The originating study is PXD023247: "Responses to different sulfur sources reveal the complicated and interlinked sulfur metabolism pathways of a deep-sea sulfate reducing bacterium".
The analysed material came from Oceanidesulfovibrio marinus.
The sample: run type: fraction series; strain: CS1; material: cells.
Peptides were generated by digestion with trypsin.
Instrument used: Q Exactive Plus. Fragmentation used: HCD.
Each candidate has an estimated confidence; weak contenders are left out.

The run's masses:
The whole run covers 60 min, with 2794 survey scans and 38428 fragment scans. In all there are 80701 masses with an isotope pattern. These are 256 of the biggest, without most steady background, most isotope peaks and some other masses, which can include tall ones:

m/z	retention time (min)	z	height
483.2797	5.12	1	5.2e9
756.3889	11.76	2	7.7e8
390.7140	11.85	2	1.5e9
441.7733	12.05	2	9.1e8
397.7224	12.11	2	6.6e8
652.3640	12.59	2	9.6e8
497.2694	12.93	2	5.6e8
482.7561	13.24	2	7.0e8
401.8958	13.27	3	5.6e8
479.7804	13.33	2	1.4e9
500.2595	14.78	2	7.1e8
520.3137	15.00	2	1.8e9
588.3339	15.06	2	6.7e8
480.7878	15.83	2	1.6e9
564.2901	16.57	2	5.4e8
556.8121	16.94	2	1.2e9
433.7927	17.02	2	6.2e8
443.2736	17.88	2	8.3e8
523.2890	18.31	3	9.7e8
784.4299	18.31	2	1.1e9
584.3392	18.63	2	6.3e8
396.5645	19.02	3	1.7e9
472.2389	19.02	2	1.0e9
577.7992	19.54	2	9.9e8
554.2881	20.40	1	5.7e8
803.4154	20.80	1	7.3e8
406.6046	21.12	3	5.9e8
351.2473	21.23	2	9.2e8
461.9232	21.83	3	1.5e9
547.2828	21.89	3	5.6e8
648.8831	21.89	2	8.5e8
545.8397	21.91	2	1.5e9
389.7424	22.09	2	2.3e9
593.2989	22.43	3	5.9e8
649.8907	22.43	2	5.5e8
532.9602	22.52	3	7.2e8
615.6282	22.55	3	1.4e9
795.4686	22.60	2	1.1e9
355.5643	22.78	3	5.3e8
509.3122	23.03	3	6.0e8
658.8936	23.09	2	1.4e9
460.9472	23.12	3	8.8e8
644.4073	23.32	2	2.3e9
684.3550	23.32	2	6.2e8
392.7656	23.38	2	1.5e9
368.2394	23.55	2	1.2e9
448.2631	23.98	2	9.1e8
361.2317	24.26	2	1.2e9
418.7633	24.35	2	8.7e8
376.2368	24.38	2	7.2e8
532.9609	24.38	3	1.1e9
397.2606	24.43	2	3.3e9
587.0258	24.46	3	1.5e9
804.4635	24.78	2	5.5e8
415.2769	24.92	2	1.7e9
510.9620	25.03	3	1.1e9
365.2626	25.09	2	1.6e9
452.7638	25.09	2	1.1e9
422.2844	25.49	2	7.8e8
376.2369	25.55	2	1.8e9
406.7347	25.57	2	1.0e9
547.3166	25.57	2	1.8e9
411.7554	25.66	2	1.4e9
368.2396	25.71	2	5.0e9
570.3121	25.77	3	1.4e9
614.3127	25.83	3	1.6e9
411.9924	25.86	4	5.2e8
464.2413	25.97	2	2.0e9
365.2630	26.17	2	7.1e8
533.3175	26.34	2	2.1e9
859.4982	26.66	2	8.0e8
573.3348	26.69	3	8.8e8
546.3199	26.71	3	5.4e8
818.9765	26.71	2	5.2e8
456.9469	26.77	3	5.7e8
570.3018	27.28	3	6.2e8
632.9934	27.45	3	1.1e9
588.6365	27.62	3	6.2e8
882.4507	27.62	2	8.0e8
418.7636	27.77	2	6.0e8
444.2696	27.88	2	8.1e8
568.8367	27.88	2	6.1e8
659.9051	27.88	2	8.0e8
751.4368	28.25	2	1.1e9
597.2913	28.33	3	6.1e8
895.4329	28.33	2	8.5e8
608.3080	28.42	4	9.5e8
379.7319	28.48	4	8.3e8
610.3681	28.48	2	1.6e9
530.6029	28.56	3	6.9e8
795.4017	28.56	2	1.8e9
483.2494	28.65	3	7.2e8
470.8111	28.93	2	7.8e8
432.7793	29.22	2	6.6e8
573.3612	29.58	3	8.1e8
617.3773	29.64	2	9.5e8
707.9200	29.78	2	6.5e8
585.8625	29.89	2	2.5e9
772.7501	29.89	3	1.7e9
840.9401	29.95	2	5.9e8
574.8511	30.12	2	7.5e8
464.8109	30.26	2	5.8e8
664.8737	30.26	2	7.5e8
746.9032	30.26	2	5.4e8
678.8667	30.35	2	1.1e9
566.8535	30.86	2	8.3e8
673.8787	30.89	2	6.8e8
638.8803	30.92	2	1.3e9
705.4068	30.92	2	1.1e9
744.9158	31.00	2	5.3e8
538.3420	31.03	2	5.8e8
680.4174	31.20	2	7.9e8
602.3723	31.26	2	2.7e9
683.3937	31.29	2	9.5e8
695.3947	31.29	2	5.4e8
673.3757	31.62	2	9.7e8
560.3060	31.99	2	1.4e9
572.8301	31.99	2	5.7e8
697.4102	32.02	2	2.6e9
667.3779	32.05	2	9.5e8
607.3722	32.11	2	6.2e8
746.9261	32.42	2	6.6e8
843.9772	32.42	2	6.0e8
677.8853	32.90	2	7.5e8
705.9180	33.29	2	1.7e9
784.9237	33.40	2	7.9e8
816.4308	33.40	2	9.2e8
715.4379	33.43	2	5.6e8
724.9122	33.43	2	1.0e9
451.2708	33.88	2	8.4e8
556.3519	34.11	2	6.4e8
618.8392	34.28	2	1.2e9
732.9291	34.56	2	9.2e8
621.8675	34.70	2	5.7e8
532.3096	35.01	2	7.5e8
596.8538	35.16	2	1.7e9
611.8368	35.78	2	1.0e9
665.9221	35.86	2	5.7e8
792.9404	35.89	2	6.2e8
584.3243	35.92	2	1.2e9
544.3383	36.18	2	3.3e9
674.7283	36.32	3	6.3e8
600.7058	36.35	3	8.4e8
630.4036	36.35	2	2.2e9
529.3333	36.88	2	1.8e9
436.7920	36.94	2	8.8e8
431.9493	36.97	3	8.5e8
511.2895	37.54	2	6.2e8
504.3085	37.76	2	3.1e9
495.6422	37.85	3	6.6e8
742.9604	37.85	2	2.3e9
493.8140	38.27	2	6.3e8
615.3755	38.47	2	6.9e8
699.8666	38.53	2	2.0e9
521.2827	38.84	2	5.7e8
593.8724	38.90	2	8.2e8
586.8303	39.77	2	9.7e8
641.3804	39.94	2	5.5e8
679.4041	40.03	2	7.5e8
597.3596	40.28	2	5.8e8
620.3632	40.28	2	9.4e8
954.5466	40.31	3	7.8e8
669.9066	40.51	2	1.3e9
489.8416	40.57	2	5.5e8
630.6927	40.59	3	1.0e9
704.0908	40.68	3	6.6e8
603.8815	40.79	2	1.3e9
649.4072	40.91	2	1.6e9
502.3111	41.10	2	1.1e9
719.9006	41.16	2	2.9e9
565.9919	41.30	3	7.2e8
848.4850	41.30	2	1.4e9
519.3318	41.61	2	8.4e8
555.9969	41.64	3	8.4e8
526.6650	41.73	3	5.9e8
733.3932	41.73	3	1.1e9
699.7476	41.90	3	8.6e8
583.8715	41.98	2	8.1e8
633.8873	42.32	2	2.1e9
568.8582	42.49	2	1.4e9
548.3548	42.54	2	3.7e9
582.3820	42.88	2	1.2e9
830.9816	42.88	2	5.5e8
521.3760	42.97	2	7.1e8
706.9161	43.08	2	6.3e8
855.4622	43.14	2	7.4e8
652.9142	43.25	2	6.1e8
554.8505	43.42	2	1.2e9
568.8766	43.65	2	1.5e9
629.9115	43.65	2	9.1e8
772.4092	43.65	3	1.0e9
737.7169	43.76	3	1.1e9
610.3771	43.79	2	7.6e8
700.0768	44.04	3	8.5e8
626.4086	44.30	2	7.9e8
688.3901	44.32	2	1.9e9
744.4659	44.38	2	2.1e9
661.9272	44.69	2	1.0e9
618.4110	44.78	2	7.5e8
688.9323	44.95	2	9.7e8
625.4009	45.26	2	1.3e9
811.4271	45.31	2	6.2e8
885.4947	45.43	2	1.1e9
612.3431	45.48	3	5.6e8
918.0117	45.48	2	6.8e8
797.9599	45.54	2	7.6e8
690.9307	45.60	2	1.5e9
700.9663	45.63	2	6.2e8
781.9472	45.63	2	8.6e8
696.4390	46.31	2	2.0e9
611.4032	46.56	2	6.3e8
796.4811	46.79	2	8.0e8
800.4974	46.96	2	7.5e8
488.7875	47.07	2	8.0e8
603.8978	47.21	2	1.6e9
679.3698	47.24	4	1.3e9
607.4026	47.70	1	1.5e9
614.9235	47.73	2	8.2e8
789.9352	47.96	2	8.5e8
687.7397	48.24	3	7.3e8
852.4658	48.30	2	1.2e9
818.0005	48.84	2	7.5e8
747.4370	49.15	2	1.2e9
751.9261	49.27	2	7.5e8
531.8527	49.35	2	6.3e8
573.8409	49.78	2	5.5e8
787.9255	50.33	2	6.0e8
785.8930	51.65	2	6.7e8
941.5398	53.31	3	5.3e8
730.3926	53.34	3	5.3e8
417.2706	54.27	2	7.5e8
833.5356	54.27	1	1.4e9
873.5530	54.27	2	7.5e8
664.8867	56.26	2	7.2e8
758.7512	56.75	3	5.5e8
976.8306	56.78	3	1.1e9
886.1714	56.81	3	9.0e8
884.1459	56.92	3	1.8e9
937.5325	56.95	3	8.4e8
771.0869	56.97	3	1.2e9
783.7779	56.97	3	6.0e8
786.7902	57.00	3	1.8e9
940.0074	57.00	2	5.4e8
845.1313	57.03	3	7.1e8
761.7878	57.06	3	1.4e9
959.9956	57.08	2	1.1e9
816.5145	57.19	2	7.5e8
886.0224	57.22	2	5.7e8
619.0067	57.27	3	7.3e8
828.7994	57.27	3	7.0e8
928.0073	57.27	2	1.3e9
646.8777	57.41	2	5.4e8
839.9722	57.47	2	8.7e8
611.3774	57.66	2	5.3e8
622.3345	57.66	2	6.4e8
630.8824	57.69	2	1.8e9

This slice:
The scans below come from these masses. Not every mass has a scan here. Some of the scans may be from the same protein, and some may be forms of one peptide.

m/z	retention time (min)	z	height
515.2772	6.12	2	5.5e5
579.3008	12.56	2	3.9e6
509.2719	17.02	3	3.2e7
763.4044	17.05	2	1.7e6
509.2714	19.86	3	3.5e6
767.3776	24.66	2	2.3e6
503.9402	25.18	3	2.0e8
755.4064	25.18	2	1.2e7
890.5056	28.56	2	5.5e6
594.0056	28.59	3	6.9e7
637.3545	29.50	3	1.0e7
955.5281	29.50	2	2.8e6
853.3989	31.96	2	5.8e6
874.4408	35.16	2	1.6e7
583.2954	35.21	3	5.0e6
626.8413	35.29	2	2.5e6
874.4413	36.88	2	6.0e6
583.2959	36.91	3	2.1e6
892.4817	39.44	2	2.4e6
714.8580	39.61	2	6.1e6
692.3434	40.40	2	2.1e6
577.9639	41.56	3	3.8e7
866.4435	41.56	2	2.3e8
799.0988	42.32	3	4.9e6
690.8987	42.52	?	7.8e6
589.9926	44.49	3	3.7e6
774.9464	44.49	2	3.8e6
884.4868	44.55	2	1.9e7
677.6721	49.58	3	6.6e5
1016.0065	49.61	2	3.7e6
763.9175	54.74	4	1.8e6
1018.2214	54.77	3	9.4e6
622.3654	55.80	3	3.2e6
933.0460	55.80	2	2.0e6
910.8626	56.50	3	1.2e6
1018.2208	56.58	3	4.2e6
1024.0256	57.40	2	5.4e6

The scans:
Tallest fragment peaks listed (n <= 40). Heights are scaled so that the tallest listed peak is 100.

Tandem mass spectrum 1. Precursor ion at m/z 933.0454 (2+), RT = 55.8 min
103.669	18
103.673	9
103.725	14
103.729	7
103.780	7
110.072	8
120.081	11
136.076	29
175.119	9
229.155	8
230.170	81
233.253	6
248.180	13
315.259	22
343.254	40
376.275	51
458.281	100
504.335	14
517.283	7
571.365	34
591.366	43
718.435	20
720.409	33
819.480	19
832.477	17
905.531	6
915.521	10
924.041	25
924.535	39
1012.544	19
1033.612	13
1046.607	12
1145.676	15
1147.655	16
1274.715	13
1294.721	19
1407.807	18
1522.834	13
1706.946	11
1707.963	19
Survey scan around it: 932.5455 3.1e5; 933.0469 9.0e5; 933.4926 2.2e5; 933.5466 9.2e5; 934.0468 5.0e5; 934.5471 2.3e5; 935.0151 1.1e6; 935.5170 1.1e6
Proposed sequence: [TMT6plex]-IDIFNTLVESQK[TMT6plex]
How sure: near certain
Source protein: V-type ATP synthase beta chain (atpB, A0A6P1ZFP9)
Ion assignments: b2 (458.281); intact tag (230.170); y1 (376.275); y3 (591.366); b1 (343.254); p-NH3^2 (924.535); b3 (571.365); y4 (720.409); p-H2O^2 (924.041); a1 (315.259); b4 (718.435); y5 (819.480); y9 (1294.721); y10 (1407.807); b5 (832.477); y8 (1147.655); b8 (1145.676); y2 (504.335); y11 (1522.834); b9 (1274.715); y7 (1033.612); b7 (1046.607); immonium F (120.081); b6-H2O (915.521)

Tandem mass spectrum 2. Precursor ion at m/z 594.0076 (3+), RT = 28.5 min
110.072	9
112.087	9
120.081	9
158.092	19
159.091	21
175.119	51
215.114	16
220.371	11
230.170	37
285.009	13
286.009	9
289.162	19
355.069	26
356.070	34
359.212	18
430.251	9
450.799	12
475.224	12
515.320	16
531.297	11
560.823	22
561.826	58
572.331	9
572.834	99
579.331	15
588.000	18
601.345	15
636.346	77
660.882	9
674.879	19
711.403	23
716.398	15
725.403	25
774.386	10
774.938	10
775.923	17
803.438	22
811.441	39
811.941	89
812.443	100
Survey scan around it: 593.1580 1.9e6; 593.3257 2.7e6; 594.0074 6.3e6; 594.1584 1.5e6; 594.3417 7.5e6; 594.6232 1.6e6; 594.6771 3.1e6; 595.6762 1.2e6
Proposed sequence: [TMT6plex]-EALK[TMT6plex]EN[Deamidated]GFTVGR
How sure: near certain
Source protein: ACT domain-containing protein (DQK91_07130, A0A6P1ZK42)
Ion assignments: b6^2 (572.834); y6 (636.346); y1 (175.119); intact tag (230.170); b9^2 (725.403); y11^2 (711.403); b8^2 (674.879); y1-NH3 (158.092); b1 (359.212); p-H2O^3 (588.000); y2-NH3 (215.114); b5^2 (515.320); y5 (579.331); b7^2 (601.345); b9-H2O^2 (716.398); b4^2 (450.799); b10^2 (774.938); immonium R-NH3 (112.087); b2 (430.251); immonium F (120.081)

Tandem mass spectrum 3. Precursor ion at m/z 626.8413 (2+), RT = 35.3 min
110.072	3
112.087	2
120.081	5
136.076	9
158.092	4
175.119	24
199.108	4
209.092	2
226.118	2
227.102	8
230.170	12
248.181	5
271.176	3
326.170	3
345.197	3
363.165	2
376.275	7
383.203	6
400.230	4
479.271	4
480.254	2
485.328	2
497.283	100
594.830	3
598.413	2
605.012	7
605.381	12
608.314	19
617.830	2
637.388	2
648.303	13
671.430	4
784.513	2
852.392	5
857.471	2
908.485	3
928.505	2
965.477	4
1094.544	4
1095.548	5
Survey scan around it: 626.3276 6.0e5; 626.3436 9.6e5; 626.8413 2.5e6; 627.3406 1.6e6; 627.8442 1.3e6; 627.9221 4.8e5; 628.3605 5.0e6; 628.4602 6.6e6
Proposed sequence: [TMT6plex]-DTSDFGILR
How sure: near certain
Source protein: ACT domain-containing protein (DQK91_07130, A0A6P1ZK42)
Ion assignments: y1 (175.119); b4 (648.303); intact tag (230.170); y5 (605.381); b6 (852.392); immonium F (120.081); b7 (965.477); y1-NH3 (158.092); b1 (345.197); y2-NH3 (271.176); y8 (908.485); p-H2O^2 (617.830); immonium R-NH3 (112.087)

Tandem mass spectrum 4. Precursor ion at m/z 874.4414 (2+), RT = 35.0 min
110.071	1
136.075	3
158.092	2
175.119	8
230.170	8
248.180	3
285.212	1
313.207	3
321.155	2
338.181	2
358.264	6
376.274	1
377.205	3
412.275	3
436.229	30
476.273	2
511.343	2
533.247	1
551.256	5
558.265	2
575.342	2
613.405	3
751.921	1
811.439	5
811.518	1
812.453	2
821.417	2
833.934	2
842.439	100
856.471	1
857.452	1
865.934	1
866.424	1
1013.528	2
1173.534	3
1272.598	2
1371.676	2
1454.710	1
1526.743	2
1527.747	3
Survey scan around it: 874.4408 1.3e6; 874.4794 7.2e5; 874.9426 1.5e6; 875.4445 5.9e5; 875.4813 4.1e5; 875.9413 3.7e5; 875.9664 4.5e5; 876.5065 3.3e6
Proposed sequence: [TMT6plex]-M[Oxidation]VVGQDMAIGYYR
How sure: near certain
Source protein: Bacteriocin (DQK91_03030, A0A6P1ZMJ8)
Ion assignments: p-CH4SO^2 (842.439); intact tag (230.170); y1 (175.119); b2-CH4SO (412.275); y10 (1173.534); immonium Y (136.075); b1 (377.205); b3-CH4SO (511.343); y4 (558.265); y2-NH3 (321.155); y11 (1272.598); y12 (1371.676); y2 (338.181); b3 (575.342); b2 (476.273); b8-CH4SO (1013.528); y1-NH3 (158.092)

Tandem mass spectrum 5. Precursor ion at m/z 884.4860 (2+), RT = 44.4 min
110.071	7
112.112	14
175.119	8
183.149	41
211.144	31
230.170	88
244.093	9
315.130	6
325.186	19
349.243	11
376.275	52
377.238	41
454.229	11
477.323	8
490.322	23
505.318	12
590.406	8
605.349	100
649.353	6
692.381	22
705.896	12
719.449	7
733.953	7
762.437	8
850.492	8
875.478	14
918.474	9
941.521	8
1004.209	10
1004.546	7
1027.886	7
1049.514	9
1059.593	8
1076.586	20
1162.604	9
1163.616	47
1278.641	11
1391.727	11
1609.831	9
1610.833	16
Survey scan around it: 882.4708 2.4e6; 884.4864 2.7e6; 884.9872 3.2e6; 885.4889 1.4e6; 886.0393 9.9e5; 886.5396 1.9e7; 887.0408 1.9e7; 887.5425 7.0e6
Proposed sequence: [TMT6plex]-FIDSPEMITEK[TMT6plex]
How sure: near certain
Source protein: Putative nickel insertion protein (larC, A0ABX6NDQ7)
Ion assignments: b3 (605.349); intact tag (230.170); y1 (376.275); y8 (1163.616); b1 (377.238); b2 (490.322); b4 (692.381); y7 (1076.586); p-H2O^2 (875.478); y2 (505.318); y9 (1278.641); a1 (349.243); y10 (1391.727); b6 (918.474); b7 (1049.514); b8 (1162.604); y5 (850.492); y4 (719.449)

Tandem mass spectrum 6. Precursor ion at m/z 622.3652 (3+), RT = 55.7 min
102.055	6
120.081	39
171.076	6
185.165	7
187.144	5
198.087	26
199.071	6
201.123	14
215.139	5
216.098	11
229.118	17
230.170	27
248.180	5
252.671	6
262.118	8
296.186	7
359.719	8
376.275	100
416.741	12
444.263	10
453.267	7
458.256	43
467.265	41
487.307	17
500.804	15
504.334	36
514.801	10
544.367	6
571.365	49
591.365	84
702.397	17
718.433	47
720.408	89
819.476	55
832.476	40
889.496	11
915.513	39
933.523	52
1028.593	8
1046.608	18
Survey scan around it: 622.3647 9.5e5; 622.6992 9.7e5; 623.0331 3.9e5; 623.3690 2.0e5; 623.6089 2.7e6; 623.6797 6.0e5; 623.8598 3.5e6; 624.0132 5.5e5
Same neutral mass as scan 1, at another charge and at about the same time. The peaks in common include that scan's b4, b5, b7, y1, y2, y3, y4 and y5.
Proposed sequence: [TMT6plex]-IDIFNTLVESQK[TMT6plex]
How sure: near certain
Source protein: V-type ATP synthase beta chain (atpB, A0A6P1ZFP9)
Ion assignments: y1 (376.275); y4 (720.408); y3 (591.365); y5 (819.476); b6 (933.523); b3 (571.365); b4 (718.433); b5 (832.476); immonium F (120.081); b6-H2O (915.513); y2 (504.334); intact tag (230.170); int NT-H2O (198.087); b7 (1046.608); int DI (229.118); y4-H2O (702.397); y2-NH3 (487.307); int DI-CO (201.123); int NT (216.098); int FN (262.118); b7-H2O (1028.593); y3^2 (296.186); y2^2 (252.671); immonium E (102.055); int TL-CO (187.144); int TL (215.139)

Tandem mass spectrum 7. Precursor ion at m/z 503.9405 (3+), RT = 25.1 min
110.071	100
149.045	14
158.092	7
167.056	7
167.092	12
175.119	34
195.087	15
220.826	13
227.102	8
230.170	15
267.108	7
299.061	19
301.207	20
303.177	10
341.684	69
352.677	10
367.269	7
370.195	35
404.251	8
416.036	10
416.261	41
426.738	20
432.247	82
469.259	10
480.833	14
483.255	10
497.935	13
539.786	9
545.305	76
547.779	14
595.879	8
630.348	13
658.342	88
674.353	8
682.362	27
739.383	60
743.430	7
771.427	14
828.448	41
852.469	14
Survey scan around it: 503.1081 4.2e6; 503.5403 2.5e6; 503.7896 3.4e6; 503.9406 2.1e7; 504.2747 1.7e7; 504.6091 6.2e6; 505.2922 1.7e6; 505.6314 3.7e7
Proposed sequence: [TMT6plex]-AMPELGHEIQR
How sure: near certain
Source protein: Protein-export membrane protein SecF (secF, A0A6P1ZKZ6)
Ion assignments: immonium H (110.071); b4 (658.342); b2 (432.247); y4 (545.305); y5^2 (341.684); y6 (739.383); b6 (828.448); y3 (416.261); y6^2 (370.195); y1 (175.119); y5 (682.362); y7^2 (426.738); b1 (301.207); intact tag (230.170); int GH (195.087); b8^2 (547.779); y7 (852.469); b5 (771.427); a4 (630.348); p-H2O^3 (497.935); int GH-CO (167.092); y2 (303.177); b7^2 (483.255); y9^2 (539.786); int PE (227.102); a2 (404.251); y1-NH3 (158.092); a5 (743.430); int HE (267.108)

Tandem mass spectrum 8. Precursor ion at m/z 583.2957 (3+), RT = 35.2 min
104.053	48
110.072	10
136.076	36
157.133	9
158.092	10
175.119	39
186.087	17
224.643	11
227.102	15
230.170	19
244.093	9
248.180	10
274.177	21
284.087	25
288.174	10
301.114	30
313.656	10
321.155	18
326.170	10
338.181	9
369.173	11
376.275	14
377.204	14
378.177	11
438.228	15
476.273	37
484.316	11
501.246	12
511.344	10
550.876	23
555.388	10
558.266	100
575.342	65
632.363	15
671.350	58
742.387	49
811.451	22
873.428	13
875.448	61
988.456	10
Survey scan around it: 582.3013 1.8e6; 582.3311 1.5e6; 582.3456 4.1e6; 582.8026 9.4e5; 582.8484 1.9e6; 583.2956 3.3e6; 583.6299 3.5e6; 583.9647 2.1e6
The same neutral mass as scan 4, at another charge and at about the same time. Recurring here: that scan's b1, b2, b3, y1, y2 and y4.
Proposed sequence: [TMT6plex]-M[Oxidation]VVGQDMAIGYYR
How sure: near certain
Source protein: Bacteriocin (DQK91_03030, A0A6P1ZMJ8)
Ion assignments: y4 (558.266); b3 (575.342); b6 (875.448); y5 (671.350); y6 (742.387); immonium M (104.053); y1 (175.119); b2 (476.273); immonium Y (136.076); int GQD (301.114); b6-CH4SO (811.451); intact tag (230.170); y2-NH3 (321.155); int GQ (186.087); b4 (632.363); b1 (377.204); y7 (873.428); y3 (501.246); b3-CH4SO (511.344); y8 (988.456); y1-NH3 (158.092); int QD (244.093); y2 (338.181)

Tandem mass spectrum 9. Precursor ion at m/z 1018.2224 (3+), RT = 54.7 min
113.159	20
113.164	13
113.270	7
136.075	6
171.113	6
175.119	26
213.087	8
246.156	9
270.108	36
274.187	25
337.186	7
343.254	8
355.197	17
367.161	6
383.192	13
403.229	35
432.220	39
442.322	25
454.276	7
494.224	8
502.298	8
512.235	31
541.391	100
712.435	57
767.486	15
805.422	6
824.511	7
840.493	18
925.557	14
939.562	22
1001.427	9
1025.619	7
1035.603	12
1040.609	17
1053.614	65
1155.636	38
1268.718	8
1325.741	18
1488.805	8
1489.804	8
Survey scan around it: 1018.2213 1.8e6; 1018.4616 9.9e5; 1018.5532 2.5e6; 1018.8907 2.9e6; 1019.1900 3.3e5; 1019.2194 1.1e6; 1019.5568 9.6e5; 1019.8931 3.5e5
Proposed sequence: [TMT6plex]-LVVPEGTQPDGLEYGLN[Deamidated]TVQPLVEVR
How sure: near certain
Source protein: Bacteriocin (DQK91_03030, A0A6P1ZMJ8)
Ion assignments: b3 (541.391); b8 (1053.614); y6 (712.435); y10 (1155.636); int PDG (270.108); y3 (403.229); int PDGLE (512.235); y1 (175.119); b2 (442.322); y2 (274.187); y8 (939.562); y7 (840.493); y12 (1325.741); y9 (1040.609); b5 (767.486); b7 (925.557); int VPEG (383.192); b8-H2O (1035.603); y13 M+1 (1489.804); b1 (343.254); int PD (213.087); y4 (502.298); y13 (1488.805); y11 (1268.718); a8 (1025.619); b6 (824.511); immonium Y (136.075); int GL (171.113)

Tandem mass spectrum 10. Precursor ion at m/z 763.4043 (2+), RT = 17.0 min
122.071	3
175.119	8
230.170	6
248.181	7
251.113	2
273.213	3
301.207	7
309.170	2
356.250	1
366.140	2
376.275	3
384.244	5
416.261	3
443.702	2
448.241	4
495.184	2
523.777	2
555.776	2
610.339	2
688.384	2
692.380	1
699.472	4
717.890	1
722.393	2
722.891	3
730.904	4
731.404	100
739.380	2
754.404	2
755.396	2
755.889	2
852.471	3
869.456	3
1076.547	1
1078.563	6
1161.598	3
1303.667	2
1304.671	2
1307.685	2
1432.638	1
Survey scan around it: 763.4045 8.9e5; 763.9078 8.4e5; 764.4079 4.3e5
Compared with scan 7, this peptide measures about 15.99 Da heavier. Shared peaks include that scan's b1, y1, y3, y6 and y7. Moved by the same mass, divided by the ion's charge: scan 7's b2 to 448.241, b8^2 to 555.776.
Proposed sequence: [TMT6plex]-AM[Oxidation]PELGHEIQR
How sure: near certain
Source protein: Protein-export membrane protein SecF (secF, A0A6P1ZKZ6)
Ion assignments: p-CH4SO^2 (731.404); y1 (175.119); b1 (301.207); y9 (1078.563); intact tag (230.170); b2-CH4SO (384.244); b2 (448.241); a1 (273.213); y3 (416.261); y10-CH4SO (1161.598); y7 (852.471); b8^2 (555.776); p-H2O^2 (754.404); b4-CH4SO (610.339); y6 (739.380)

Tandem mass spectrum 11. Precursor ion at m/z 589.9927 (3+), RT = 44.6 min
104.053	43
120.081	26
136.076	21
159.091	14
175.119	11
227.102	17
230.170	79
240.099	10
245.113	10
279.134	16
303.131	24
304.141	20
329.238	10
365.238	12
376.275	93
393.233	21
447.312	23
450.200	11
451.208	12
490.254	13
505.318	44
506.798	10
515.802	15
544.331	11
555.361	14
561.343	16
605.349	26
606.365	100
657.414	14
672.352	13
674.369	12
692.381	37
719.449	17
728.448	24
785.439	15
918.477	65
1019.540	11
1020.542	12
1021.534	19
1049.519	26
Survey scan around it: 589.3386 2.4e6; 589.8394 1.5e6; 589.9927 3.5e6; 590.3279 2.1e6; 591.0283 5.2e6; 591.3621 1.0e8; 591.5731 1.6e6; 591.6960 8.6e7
Same neutral mass as scan 5, in a different charge state and at about the same time. Recurring here: that scan's b3, b4, b6, b7, y1, y2 and y4.
Proposed sequence: [TMT6plex]-FIDSPEMITEK[TMT6plex]
How sure: near certain
Source protein: Putative nickel insertion protein (larC, A0ABX6NDQ7)
Ion assignments: y3 (606.365); y1 (376.275); intact tag (230.170); b6 (918.477); y2 (505.318); immonium M (104.053); b4 (692.381); b3 (605.349); b7 (1049.519); immonium F (120.081); y4 (719.449); int PE (227.102); b4-H2O (674.369)

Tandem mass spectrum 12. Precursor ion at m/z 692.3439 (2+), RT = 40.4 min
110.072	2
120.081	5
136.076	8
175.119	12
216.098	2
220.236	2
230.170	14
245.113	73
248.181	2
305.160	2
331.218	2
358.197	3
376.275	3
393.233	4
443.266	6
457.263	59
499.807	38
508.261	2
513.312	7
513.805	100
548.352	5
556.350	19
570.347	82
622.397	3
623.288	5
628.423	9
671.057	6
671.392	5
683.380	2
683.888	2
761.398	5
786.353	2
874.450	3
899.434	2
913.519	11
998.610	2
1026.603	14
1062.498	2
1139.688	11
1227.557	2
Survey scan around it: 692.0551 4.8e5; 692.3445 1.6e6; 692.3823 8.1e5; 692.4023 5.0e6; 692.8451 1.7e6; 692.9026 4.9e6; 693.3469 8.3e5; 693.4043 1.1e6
Proposed sequence: [TMT6plex]-YDDYLYFR
How sure: very likely
Source protein: V-type ATP synthase beta chain (atpB, A0A6P1ZFP9)
Ion assignments: intact tag (230.170); y1 (175.119); immonium Y (136.076); b3 (623.288); immonium F (120.081); y5 (761.398); b1 (393.233); b5 (899.434); y2-NH3 (305.160); b4 (786.353); b2 (508.261); b6 (1062.498)

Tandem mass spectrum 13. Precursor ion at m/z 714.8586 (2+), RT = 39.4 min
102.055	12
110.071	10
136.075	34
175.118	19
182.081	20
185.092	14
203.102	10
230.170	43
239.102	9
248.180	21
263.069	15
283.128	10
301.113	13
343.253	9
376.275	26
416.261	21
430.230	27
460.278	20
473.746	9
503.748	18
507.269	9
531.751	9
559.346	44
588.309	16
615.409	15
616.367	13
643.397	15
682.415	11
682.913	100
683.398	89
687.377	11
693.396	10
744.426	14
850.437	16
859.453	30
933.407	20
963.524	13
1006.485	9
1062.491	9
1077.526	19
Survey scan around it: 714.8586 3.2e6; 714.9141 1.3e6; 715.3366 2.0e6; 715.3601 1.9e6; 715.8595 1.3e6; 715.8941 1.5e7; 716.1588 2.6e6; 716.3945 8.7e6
Proposed sequence: [TMT6plex]-MVVGQDM[Oxidation]AIGY
How sure: near certain
Source protein: Bacteriocin (DQK91_03030, A0A6P1ZMJ8)
Ion assignments: b3 (559.346); intact tag (230.170); immonium Y (136.075); b6 (859.453); b2 (460.278); y1 (182.081); b8 (1077.526); b5 (744.426); int GQD (301.113); b4 (616.367); b7 (1006.485); y2 (239.102)

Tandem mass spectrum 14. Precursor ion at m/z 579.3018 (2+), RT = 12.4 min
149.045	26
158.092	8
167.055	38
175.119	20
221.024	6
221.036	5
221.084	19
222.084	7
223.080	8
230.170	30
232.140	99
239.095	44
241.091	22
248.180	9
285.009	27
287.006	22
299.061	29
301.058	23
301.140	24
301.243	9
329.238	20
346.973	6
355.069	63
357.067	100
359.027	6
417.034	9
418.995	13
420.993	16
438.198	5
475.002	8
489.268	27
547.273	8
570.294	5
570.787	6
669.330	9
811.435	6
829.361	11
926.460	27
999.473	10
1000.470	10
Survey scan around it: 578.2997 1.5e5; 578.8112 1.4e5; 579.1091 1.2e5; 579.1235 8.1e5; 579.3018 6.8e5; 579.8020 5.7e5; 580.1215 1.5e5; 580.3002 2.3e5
Proposed sequence: [TMT6plex]-VC[Carbamidomethyl]PPQDGR
How sure: near certain
Source protein: PqqD family protein (DQK91_08455, A0A6P1ZKJ9)
Ion assignments: y2 (232.140); intact tag (230.170); b6 (926.460); b2 (489.268); y1 (175.119); b1 (329.238); y7 (829.361); a1 (301.243); y6 (669.330); y1-NH3 (158.092); p-NH3^2 (570.787); b5 (811.435); int PPQD (438.198); p-H2O^2 (570.294)

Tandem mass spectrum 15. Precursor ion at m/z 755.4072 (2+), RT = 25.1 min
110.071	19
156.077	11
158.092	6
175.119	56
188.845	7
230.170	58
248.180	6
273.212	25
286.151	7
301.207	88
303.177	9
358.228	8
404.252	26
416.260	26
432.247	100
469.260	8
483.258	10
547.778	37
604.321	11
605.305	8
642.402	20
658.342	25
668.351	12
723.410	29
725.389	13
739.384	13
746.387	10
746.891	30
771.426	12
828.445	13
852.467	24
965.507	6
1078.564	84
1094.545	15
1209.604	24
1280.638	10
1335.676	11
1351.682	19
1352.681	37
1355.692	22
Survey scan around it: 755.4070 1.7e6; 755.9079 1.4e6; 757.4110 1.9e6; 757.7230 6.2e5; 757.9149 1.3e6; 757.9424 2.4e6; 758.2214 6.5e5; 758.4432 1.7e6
Same neutral mass as scan 7, in a different charge state and at about the same time. Shared peaks include that scan's b6, b7^2, b8^2, y1, y2, y3, y6 and y7.
Proposed sequence: [TMT6plex]-AMPELGHEIQR
How sure: near certain
Source protein: Protein-export membrane protein SecF (secF, A0A6P1ZKZ6)
Ion assignments: b2 (432.247); b1 (301.207); y9 (1078.564); intact tag (230.170); y1 (175.119); b8^2 (547.778); p-NH3^2 (746.891); a2 (404.252); y3 (416.260); b4 (658.342); a1 (273.212); y10 (1209.604); y7 (852.467); immonium H (110.071); b8 (1094.545); y6 (739.384); b6 (828.445); b10^2 (668.351); b5 (771.426); b9^2 (604.321); b7^2 (483.258); y2 (303.177); y10^2 (605.305); y2-NH3 (286.151); y1-NH3 (158.092); b7 (965.507)

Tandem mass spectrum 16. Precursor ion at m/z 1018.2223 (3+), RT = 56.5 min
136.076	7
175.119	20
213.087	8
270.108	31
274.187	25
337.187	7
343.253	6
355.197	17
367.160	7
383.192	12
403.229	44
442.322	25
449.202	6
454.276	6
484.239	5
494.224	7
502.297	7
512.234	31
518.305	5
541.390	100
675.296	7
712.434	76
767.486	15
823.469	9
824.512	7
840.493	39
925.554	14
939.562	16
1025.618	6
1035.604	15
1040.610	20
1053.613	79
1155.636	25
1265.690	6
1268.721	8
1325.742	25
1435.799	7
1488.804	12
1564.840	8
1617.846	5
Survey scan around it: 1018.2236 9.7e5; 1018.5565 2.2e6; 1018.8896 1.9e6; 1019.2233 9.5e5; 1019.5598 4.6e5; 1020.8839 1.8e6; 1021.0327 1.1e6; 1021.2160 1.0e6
Same precursor as scan 9, but 2 min later. Recurring here: scan 9's y6, y7, y8, y9, y10, y11, y12 and y13.
Proposed sequence: [TMT6plex]-LVVPEGTQPDGLEYGLN[Deamidated]TVQPLVEVR
How sure: near certain
Source protein: Bacteriocin (DQK91_03030, A0A6P1ZMJ8)
Ion assignments: b3 (541.390); b8 (1053.613); y6 (712.434); y3 (403.229); y7 (840.493); int PDGLE (512.234); int PDG (270.108); y10 (1155.636); y12 (1325.742); y2 (274.187); b2 (442.322); y9 (1040.610); y1 (175.119); y8 (939.562); b5 (767.486); b8-H2O (1035.604); b7 (925.554); int VPEG (383.192); y13 (1488.804); y7-NH3 (823.469); int PD (213.087); y11 (1268.721); b13 (1564.840); immonium Y (136.076); y4 (502.297); b12 (1435.799); b6 (824.512); int PDGLEY (675.296); b1 (343.253); a8 (1025.618); b10 (1265.690); int YGLN[Deamidated] (449.202); y14 (1617.846)

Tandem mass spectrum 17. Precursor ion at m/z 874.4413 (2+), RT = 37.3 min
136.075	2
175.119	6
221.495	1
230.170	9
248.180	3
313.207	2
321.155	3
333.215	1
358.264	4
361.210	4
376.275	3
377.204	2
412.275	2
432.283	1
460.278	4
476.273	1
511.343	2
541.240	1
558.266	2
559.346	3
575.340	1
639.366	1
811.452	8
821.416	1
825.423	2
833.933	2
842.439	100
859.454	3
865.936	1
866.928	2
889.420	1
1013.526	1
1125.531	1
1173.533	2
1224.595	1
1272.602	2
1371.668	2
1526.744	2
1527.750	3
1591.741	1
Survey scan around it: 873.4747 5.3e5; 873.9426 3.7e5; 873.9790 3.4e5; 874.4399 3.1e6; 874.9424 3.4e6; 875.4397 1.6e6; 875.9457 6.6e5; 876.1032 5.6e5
The same precursor as scan 4, but 2 min later. Recurring here: that scan's b1, b2, b3, y1, y4, y10, y11 and y12.
Proposed sequence: [TMT6plex]-M[Oxidation]VVGQDMAIGYYR
How sure: likely
Alternatives: [TMT6plex]-MVVGQDM[Oxidation]AIGYYR - long shot
Source protein: Bacteriocin (DQK91_03030, A0A6P1ZMJ8)
Ion assignments, taking the likeliest candidate: p-CH4SO^2 (842.439); intact tag (230.170); b6-CH4SO (811.452); y1 (175.119); y2-NH3 (321.155); immonium Y (136.075); b1 (377.204); y4 (558.266); y10 (1173.533); b3-CH4SO (511.343); y12 (1371.668); b2-CH4SO (412.275); y11 (1272.602); b2 (476.273); b8-CH4SO (1013.526); b3 (575.340); y4-NH3 (541.240)

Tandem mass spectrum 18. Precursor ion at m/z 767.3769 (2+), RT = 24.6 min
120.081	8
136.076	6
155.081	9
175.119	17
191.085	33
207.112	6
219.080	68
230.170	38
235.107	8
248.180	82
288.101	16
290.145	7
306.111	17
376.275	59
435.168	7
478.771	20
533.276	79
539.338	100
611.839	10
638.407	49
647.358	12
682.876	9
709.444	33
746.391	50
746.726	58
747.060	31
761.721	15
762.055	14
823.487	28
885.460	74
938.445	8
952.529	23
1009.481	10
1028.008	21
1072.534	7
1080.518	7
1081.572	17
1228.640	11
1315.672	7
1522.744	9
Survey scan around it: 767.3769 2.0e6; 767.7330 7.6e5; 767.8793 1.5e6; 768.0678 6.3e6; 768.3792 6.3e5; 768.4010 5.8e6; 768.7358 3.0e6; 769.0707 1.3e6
Proposed sequence: M[Oxidation]ASFEENAVYK[TMT6plex]
How sure: near certain
Source protein: Bacteriocin (DQK91_03030, A0A6P1ZMJ8)
Ion assignments: y2 (539.338); b2 (219.080); y1 (376.275); y3 (638.407); intact tag (230.170); a2 (191.085); y4 (709.444); y5 (823.487); y6 (952.529); b3 (306.111); y7 (1081.572); b3-H2O (288.101); y8 (1228.640); b2-CH4SO (155.081); immonium F (120.081); int SF (235.107); b4-H2O (435.168); y9 (1315.672); int SF-CO (207.112); immonium Y (136.076)

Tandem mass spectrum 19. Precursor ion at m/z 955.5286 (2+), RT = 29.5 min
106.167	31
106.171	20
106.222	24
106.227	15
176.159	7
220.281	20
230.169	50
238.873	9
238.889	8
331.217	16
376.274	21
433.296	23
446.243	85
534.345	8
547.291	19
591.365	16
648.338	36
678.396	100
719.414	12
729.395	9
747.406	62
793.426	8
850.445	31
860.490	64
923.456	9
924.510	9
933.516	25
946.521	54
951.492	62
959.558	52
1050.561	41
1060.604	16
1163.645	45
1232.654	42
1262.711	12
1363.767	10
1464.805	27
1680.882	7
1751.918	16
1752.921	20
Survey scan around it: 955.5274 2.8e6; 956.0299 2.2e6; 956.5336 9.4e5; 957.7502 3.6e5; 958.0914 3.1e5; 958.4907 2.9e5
Proposed sequence: [TMT6plex]-TDTTVLVTGDSGTGK[TMT6plex]
How sure: near certain
Source protein: Sigma-54-dependent Fis family transcriptional regulator (E8L03_17315, A0ABX6NLL5)
Ion assignments: y5 (678.396); b2 (446.243); b6 (860.490); y8 (951.492); b5 (747.406); p-H2O^2 (946.521); b7 (959.558); intact tag (230.169); y10 (1163.645); b10 (1232.654); y9 (1050.561); b4 (648.338); y7 (850.445); y13 (1464.805); y2 (433.296); y1 (376.274); b3 (547.291); y4 (591.365); b1 (331.217); b8 (1060.604); y11 (1262.711); a5 (719.414); y12 (1363.767); b5-H2O (729.395); y6 (793.426); y3 (534.345)

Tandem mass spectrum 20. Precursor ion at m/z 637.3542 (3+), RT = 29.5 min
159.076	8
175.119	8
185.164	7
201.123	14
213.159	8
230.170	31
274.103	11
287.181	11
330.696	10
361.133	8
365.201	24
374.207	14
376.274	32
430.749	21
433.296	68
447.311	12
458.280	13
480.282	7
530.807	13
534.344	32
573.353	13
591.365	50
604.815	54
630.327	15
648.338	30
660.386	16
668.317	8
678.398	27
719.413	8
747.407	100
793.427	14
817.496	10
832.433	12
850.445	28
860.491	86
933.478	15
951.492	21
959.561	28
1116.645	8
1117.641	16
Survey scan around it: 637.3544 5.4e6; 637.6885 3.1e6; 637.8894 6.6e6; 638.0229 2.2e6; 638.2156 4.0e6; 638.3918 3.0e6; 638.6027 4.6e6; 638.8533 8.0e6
The same neutral mass as scan 19, at another charge and at about the same time. Shared peaks include that scan's y1, y2, y3, y4, y5, y6, y7 and y8.
Proposed sequence: [TMT6plex]-TDTTVLVTGDSGTGK[TMT6plex]
How sure: near certain
Source protein: Sigma-54-dependent Fis family transcriptional regulator (E8L03_17315, A0ABX6NLL5)
Ion assignments: b5 (747.407); b6 (860.491); y2 (433.296); y4 (591.365); y1 (376.274); y3 (534.344); intact tag (230.170); b4 (648.338); b7 (959.561); y7 (850.445); y5 (678.398); y8 (951.492); y5-H2O (660.386); y8-H2O (933.478); b4-H2O (630.327); y6 (793.427); int TV (201.123); y4-H2O (573.353); y7-H2O (832.433); int TGD (274.103); y4-H2O^2 (287.181); y5-H2O^2 (330.696); a5 (719.413); int TG (159.076); int VL (213.159); int TGDS (361.133); int VL-CO (185.164)

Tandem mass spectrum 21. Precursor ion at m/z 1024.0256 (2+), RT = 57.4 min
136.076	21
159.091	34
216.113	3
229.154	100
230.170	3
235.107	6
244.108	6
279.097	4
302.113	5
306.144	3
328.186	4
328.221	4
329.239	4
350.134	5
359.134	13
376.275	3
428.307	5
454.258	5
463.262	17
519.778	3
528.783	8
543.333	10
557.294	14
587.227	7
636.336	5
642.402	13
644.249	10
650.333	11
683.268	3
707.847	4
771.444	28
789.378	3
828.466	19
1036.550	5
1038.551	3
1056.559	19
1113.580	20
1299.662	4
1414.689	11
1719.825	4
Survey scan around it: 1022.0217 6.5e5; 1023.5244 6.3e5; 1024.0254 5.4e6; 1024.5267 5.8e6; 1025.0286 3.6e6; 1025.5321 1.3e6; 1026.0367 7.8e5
Proposed sequence: [TMT6plex]-VVDVEGPMGWDYAAVPL
How sure: near certain
Source protein: Bacteriocin (DQK91_03030, A0A6P1ZMJ8)
Ion assignments: y2 (229.154); immonium W (159.091); b5 (771.444); immonium Y (136.076); b9 (1113.580); b6 (828.466); b8 (1056.559); int GWD (359.134); b4 (642.402); b11 (1414.689); b3 (543.333); int PMGWD (587.227); int GW (244.108); int YA (235.107); int DYA (350.134); int WD (302.113); b2 (428.307); y3 (328.221); b14 (1719.825); b10 (1299.662); b1 (329.239); int DY (279.097); b8-H2O (1038.551); int YAA (306.144); intact tag (230.170); int GW-CO (216.113)

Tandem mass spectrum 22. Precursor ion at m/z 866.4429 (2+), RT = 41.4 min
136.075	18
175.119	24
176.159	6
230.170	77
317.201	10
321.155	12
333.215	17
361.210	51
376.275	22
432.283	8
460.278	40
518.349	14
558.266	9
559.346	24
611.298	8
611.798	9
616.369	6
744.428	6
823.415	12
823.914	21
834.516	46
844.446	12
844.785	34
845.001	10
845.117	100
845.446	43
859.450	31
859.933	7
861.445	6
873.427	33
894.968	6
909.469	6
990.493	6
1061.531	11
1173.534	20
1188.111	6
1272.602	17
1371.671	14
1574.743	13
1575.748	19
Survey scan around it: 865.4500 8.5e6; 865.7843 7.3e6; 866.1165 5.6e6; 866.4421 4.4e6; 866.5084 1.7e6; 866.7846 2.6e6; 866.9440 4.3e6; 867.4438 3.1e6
Relative to scan 8, the neutral mass is about 15.99 Da lighter. Recurring here: scan 8's y1, y4 and y7. Shifted by that mass: that scan's b1 to 361.210, b2 to 460.278, b3 to 559.346, b4 to 616.369, b6 to 859.450.
Proposed sequence: [TMT6plex]-MVVGQDMAIGYYR
How sure: near certain
Source protein: Bacteriocin (DQK91_03030, A0A6P1ZMJ8)
Ion assignments: intact tag (230.170); b1 (361.210); b2 (460.278); y7 (873.427); b6 (859.450); b3 (559.346); y1 (175.119); y10 (1173.534); immonium Y (136.075); a1 (333.215); y11 (1272.602); y12 (1371.671); y2-NH3 (321.155); b8 (1061.531); y4 (558.266); a2 (432.283); b4 (616.369); b7 (990.493); b5 (744.428)

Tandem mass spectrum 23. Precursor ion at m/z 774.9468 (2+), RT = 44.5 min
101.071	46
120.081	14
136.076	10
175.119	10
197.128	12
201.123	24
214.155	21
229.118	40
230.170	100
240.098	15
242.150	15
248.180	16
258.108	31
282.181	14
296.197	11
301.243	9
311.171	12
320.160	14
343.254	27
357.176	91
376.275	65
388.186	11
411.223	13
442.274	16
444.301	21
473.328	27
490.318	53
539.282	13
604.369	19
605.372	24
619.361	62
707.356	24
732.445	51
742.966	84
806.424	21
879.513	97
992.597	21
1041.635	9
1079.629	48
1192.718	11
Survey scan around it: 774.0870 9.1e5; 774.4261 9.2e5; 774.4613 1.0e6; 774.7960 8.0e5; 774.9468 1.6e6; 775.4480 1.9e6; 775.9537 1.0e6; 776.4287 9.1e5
Proposed sequence: VEQISIFLENK[TMT6plex]
How sure: near certain
Source protein: ACT domain-containing protein (DQK91_07130, A0A6P1ZK42)
Ion assignments: intact tag (230.170); y5 (879.513); b3 (357.176); y1 (376.275); y3 (619.361); y2 (490.318); y4 (732.445); y7 (1079.629); immonium Q (101.071); b2 (229.118); int EQ (258.108); a2 (201.123); y6 (992.597); int QI-CO (214.155); int EQ-H2O (240.098); int QI (242.150); immonium F (120.081); b5-H2O (539.282); y8 (1192.718)

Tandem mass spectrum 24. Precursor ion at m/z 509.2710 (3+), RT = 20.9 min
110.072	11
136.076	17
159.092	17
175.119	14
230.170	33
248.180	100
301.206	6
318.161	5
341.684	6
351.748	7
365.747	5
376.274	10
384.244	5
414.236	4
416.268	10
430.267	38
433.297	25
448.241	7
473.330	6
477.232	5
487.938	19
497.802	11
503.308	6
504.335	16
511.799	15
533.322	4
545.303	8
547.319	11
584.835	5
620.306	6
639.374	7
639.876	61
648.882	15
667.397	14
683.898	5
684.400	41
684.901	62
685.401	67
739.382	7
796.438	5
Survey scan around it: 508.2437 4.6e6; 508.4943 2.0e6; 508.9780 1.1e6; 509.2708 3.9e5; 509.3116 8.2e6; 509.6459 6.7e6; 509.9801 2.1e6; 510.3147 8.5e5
The same neutral mass as scan 10, at another charge, but 4 min later. Recurring here: that scan's b1, b2, y1 and y6.
Proposed sequence: [TMT6plex]-AM[Oxidation]PELGHEIQR
How sure: very likely
Source protein: Protein-export membrane protein SecF (secF, A0A6P1ZKZ6)
Ion assignments: intact tag (230.170); p-CH4SO^3 (487.938); y1 (175.119); immonium H (110.072); y6 (739.382); b2 (448.241); y5^2 (341.684); b1 (301.206); b2-CH4SO (384.244)

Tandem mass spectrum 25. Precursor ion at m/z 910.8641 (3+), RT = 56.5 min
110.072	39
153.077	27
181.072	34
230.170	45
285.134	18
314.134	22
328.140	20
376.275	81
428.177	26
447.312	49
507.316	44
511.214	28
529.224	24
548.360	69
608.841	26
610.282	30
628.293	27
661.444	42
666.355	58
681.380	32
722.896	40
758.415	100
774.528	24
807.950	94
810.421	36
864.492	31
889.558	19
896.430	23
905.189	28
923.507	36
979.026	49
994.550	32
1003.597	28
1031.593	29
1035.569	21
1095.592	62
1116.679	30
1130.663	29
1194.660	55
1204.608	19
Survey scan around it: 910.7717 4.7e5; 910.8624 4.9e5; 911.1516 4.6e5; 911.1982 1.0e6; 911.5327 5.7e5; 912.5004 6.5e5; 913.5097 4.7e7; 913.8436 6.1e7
Proposed sequence: [TMT6plex]-GLK[TMT6plex]PSC[Carbamidomethyl]DDLAVLNDLLTAK[TMT6plex]
How sure: near certain
Source protein: Two pore domain potassium channel family protein (DQK91_09055, A0A6P1ZHG1)
Ion assignments: b10^2 (758.415); b11^2 (807.950); y1 (376.275); y3 (548.360); b8^2 (666.355); b14^2 (979.026); y2 (447.312); intact tag (230.170); y4 (661.444); b9^2 (722.896); b12^2 (864.492); y8 (1116.679); y7 (1003.597); p-NH3^3 (905.189); b7^2 (608.841); y5 (774.528); b15^2 (1035.569); y6 (889.558)

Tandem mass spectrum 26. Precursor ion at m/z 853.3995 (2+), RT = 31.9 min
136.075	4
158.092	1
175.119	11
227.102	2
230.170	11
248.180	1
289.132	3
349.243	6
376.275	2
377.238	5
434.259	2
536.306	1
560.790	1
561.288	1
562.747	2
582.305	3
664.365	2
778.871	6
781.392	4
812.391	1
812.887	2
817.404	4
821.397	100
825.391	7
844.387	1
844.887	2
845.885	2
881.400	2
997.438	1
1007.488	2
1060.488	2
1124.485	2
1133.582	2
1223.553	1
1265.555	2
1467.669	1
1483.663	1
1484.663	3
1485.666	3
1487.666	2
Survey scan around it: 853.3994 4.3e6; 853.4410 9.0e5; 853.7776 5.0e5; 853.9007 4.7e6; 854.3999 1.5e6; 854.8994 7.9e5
Proposed sequence: [TMT6plex]-FGM[Oxidation]QGDNEYLMR
How sure: near certain
Source protein: Protein-export membrane protein SecF (secF, A0A6P1ZKZ6)
Ion assignments: p-CH4SO^2 (821.397); y1 (175.119); intact tag (230.170); y6 (825.391); a1 (349.243); b1 (377.238); b6-CH4SO (817.404); immonium Y (136.075); y4 (582.305); y2-NH3 (289.132); y11-CH4SO (1265.555); b8-CH4SO (1060.488); p-NH3^2 (844.887); b6 (881.400); b2 (434.259); b8 (1124.485); p-H2O^2 (844.387); y1-NH3 (158.092); b9-CH4SO (1223.553); y8 (997.438); b11-CH4SO (1467.669)

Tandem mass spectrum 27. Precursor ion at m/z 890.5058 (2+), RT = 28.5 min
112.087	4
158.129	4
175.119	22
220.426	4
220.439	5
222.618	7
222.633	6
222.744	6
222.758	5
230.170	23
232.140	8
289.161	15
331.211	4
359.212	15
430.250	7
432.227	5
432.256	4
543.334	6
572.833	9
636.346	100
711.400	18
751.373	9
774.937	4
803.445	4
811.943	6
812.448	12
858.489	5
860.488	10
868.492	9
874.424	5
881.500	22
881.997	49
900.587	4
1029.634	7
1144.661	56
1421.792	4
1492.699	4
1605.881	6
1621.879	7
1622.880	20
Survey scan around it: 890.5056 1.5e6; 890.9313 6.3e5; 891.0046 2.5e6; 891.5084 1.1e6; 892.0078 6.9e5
Same neutral mass as scan 2, at another charge and at about the same time. Shared peaks include scan 2's b1, b2, b6^2, b10^2, y1, y6 and y11^2.
Proposed sequence: [TMT6plex]-EALK[TMT6plex]EN[Deamidated]GFTVGR
How sure: near certain
Source protein: ACT domain-containing protein (DQK91_07130, A0A6P1ZK42)
Ion assignments: y6 (636.346); b6 (1144.661); p-NH3^2 (881.997); intact tag (230.170); p-H2O^2 (881.500); y1 (175.119); y11^2 (711.400); b1 (359.212); b6^2 (572.833); y7 (751.373); y2 (232.140); b2 (430.250); b5 (1029.634); b11 (1605.881); b3 (543.334); b4 (900.587); b11^2 (803.445); y11 (1421.792); y3 (331.211); y4 (432.256); immonium R-NH3 (112.087); b10^2 (774.937)

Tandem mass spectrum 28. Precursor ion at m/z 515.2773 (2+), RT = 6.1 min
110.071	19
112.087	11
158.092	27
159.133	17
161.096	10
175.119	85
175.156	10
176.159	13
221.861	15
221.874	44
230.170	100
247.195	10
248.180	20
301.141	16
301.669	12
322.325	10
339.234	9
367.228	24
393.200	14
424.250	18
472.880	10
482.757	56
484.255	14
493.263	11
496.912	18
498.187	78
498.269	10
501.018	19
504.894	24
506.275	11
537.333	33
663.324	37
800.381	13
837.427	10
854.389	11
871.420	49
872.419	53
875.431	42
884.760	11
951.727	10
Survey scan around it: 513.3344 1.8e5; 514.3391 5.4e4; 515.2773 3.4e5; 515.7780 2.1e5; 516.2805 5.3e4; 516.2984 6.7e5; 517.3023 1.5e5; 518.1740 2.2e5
Proposed sequence: not identified

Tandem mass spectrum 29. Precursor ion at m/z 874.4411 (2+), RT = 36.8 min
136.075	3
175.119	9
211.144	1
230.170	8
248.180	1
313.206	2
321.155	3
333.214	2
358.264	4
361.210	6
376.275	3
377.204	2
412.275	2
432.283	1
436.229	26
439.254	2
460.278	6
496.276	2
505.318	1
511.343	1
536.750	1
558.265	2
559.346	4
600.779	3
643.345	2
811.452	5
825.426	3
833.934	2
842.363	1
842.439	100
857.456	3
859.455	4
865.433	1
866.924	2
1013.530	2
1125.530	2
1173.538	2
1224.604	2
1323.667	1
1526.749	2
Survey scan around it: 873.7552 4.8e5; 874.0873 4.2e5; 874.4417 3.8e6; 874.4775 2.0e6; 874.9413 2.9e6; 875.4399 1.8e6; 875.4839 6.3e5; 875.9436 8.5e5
Against scan 22, the neutral mass is about 16.00 Da heavier. Recurring here: scan 22's b1, b2, b3, b6, y1 and y4.
Proposed sequence: [TMT6plex]-MVVGQDM[Oxidation]AIGYYR
How sure: near certain
Source protein: Bacteriocin (DQK91_03030, A0A6P1ZMJ8)
Ion assignments: p-CH4SO^2 (842.439); y1 (175.119); intact tag (230.170); b1 (361.210); b2 (460.278); b6 (859.455); b3 (559.346); y7-CH4SO (825.426); y2-NH3 (321.155); immonium Y (136.075); y4 (558.265); y10-CH4SO (1125.530); y11-CH4SO (1224.604); b8-CH4SO (1013.530); a1 (333.214); a2 (432.283); y12-CH4SO (1323.667); p-H2O^2 (865.433)

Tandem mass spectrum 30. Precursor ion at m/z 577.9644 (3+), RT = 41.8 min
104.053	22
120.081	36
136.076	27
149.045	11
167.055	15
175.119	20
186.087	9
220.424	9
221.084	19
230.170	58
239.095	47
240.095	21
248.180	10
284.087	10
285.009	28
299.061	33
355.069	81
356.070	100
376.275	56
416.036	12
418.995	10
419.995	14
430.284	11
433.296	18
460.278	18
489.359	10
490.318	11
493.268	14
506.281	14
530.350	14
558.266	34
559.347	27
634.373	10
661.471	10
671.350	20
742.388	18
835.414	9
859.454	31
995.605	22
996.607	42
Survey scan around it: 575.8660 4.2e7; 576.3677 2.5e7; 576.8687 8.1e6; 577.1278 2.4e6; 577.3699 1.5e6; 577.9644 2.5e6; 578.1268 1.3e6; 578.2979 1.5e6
Same neutral mass as scan 22, at another charge and at about the same time. Shared peaks include that scan's b2, b3, b6, y1 and y4.
Proposed sequence: [TMT6plex]-MVVGQDMAIGYYR
How sure: near certain
Source protein: Bacteriocin (DQK91_03030, A0A6P1ZMJ8)
Ion assignments: intact tag (230.170); y4 (558.266); b6 (859.454); immonium Y (136.076); b3 (559.347); immonium M (104.053); y5 (671.350); y1 (175.119); y6 (742.388); b2 (460.278)

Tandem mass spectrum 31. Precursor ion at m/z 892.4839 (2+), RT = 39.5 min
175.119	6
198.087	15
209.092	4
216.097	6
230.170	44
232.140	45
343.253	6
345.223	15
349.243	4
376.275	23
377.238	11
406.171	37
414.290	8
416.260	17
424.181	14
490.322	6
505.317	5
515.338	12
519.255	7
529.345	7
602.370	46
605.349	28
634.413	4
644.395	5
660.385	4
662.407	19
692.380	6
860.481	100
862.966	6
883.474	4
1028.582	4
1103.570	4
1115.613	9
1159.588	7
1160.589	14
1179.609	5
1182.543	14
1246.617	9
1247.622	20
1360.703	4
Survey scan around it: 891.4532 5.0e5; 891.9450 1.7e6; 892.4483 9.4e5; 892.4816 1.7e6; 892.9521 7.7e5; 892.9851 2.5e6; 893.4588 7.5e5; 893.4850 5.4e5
Compared with scan 5, this peptide measures about 16.00 Da heavier. Recurring here: scan 5's b1, b2, b3, b4, y1 and y2. Moved by the same mass: that scan's y8 to 1179.609.
Proposed sequence: [TMT6plex]-FIDSPEM[Oxidation]ITEK[TMT6plex]
How sure: near certain
Source protein: Putative nickel insertion protein (larC, A0ABX6NDQ7)
Ion assignments: p-CH4SO^2 (860.481); intact tag (230.170); b3 (605.349); y1 (376.275); b8-H2O (1160.589); b1 (377.238); y8-CH4SO (1115.613); b2 (490.322); b4 (692.380); y8 (1179.609); y2 (505.317); p-H2O^2 (883.474); a1 (349.243); y7-CH4SO (1028.582)

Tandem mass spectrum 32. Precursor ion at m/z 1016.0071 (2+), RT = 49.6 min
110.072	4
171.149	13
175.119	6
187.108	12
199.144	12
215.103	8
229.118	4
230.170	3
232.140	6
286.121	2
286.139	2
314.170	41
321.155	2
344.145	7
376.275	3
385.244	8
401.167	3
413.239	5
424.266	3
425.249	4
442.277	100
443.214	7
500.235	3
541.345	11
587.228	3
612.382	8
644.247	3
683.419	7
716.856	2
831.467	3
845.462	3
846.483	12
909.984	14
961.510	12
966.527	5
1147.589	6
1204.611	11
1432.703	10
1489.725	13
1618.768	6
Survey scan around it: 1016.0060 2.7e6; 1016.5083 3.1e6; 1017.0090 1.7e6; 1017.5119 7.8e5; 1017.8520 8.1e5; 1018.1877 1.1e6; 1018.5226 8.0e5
Proposed sequence: VVDVEGPMGWDYAAVPLGR
How sure: near certain
Source protein: Bacteriocin (DQK91_03030, A0A6P1ZMJ8)
Ion assignments: y4 (442.277); b3 (314.170); y14 (1489.725); a2 (171.149); b2 (199.144); y8 (846.483); y9 (961.510); int VD-CO (187.108); y5 (541.345); y11 (1204.611); y13 (1432.703); int VD (215.103); y6 (612.382); a4 (385.244); int VDVE (443.214); int DVE (344.145); y7 (683.419); y2 (232.140); y1 (175.119); y15 (1618.768); y10 (1147.589); b4 (413.239); int VE (229.118); y4-NH3 (425.249); int PMGWD (587.228); int DVEG (401.167); y4-H2O (424.266); int VEG (286.139); int GPM (286.121); y13^2 (716.856)

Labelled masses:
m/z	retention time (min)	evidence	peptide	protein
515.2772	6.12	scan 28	no label	-
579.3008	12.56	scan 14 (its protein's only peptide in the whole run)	[TMT6plex]-VC[Carbamidomethyl]PPQDGR	PqqD family protein (A0A6P1ZKJ9) (rests on one peptide)
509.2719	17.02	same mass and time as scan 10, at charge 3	[TMT6plex]-AM[Oxidation]PELGHEIQR	secF
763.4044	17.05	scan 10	[TMT6plex]-AM[Oxidation]PELGHEIQR	secF
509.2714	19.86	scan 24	[TMT6plex]-AM[Oxidation]PELGHEIQR	secF
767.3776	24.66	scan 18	M[Oxidation]ASFEENAVYK[TMT6plex]	Bacteriocin (A0A6P1ZMJ8)
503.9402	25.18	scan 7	[TMT6plex]-AMPELGHEIQR	secF
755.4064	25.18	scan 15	[TMT6plex]-AMPELGHEIQR	secF
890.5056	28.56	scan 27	[TMT6plex]-EALK[TMT6plex]EN[Deamidated]GFTVGR	ACT domain-containing protein (A0A6P1ZK42)
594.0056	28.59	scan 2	[TMT6plex]-EALK[TMT6plex]EN[Deamidated]GFTVGR	ACT domain-containing protein (A0A6P1ZK42)
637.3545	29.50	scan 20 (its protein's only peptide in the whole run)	[TMT6plex]-TDTTVLVTGDSGTGK[TMT6plex]	Sigma-54-dependent Fis family transcriptional regulator (A0ABX6NLL5) (rests on one peptide)
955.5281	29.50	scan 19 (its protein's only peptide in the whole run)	[TMT6plex]-TDTTVLVTGDSGTGK[TMT6plex]	Sigma-54-dependent Fis family transcriptional regulator (A0ABX6NLL5) (rests on one peptide)
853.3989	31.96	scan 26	[TMT6plex]-FGM[Oxidation]QGDNEYLMR	secF
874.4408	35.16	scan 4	[TMT6plex]-M[Oxidation]VVGQDMAIGYYR	Bacteriocin (A0A6P1ZMJ8)
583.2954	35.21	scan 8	[TMT6plex]-M[Oxidation]VVGQDMAIGYYR	Bacteriocin (A0A6P1ZMJ8)
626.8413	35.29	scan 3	[TMT6plex]-DTSDFGILR	ACT domain-containing protein (A0A6P1ZK42)
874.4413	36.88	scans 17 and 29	[TMT6plex]-MVVGQDM[Oxidation]AIGYYR	Bacteriocin (A0A6P1ZMJ8)
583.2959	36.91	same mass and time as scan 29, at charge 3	[TMT6plex]-MVVGQDM[Oxidation]AIGYYR	Bacteriocin (A0A6P1ZMJ8)
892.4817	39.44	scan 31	[TMT6plex]-FIDSPEM[Oxidation]ITEK[TMT6plex]	larC
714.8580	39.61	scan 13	[TMT6plex]-MVVGQDM[Oxidation]AIGY	Bacteriocin (A0A6P1ZMJ8)
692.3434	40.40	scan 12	[TMT6plex]-YDDYLYFR	atpB
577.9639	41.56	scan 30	[TMT6plex]-MVVGQDMAIGYYR	Bacteriocin (A0A6P1ZMJ8)
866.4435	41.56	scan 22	[TMT6plex]-MVVGQDMAIGYYR	Bacteriocin (A0A6P1ZMJ8)
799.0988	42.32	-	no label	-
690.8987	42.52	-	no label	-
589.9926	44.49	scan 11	[TMT6plex]-FIDSPEMITEK[TMT6plex]	larC
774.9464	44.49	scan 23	VEQISIFLENK[TMT6plex]	ACT domain-containing protein (A0A6P1ZK42)
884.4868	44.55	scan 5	[TMT6plex]-FIDSPEMITEK[TMT6plex]	larC
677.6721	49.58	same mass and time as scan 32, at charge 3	VVDVEGPMGWDYAAVPLGR	Bacteriocin (A0A6P1ZMJ8)
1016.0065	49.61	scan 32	VVDVEGPMGWDYAAVPLGR	Bacteriocin (A0A6P1ZMJ8)
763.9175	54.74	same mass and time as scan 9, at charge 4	[TMT6plex]-LVVPEGTQPDGLEYGLN[Deamidated]TVQPLVEVR	Bacteriocin (A0A6P1ZMJ8)
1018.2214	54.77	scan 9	[TMT6plex]-LVVPEGTQPDGLEYGLN[Deamidated]TVQPLVEVR	Bacteriocin (A0A6P1ZMJ8)
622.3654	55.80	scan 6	[TMT6plex]-IDIFNTLVESQK[TMT6plex]	atpB
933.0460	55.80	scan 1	[TMT6plex]-IDIFNTLVESQK[TMT6plex]	atpB
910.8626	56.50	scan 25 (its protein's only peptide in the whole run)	[TMT6plex]-GLK[TMT6plex]PSC[Carbamidomethyl]DDLAVLNDLLTAK[TMT6plex]	Two pore domain potassium channel family protein (A0A6P1ZHG1) (rests on one peptide)
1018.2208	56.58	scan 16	[TMT6plex]-LVVPEGTQPDGLEYGLN[Deamidated]TVQPLVEVR	Bacteriocin (A0A6P1ZMJ8)
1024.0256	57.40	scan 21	[TMT6plex]-VVDVEGPMGWDYAAVPL	Bacteriocin (A0A6P1ZMJ8)

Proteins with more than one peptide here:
- Scans 1, 6 and 12: 2 peptides of V-type ATP synthase beta chain (atpB, A0A6P1ZFP9). These scans cover residues 131-142 and 178-185 of its 434 residues.
- Scans 2, 3, 23 and 27: 3 peptides of ACT domain-containing protein (DQK91_07130, A0A6P1ZK42). These scans cover residues 3-13, 38-46 and 57-68 of its 143 residues.
- Scans 4, 8, 9, 13, 16, 17, 18, 21, 22, 29, 30 and 32: 6 peptides of Bacteriocin (DQK91_03030, A0A6P1ZMJ8). These scans cover residues 36-80, 112-122 and 224-236 of its 267 residues.
- Scans 7, 10, 15, 24 and 26: 2 peptides of Protein-export membrane protein SecF (secF, A0A6P1ZKZ6). These scans cover residues 84-95 and 117-127 of its 358 residues.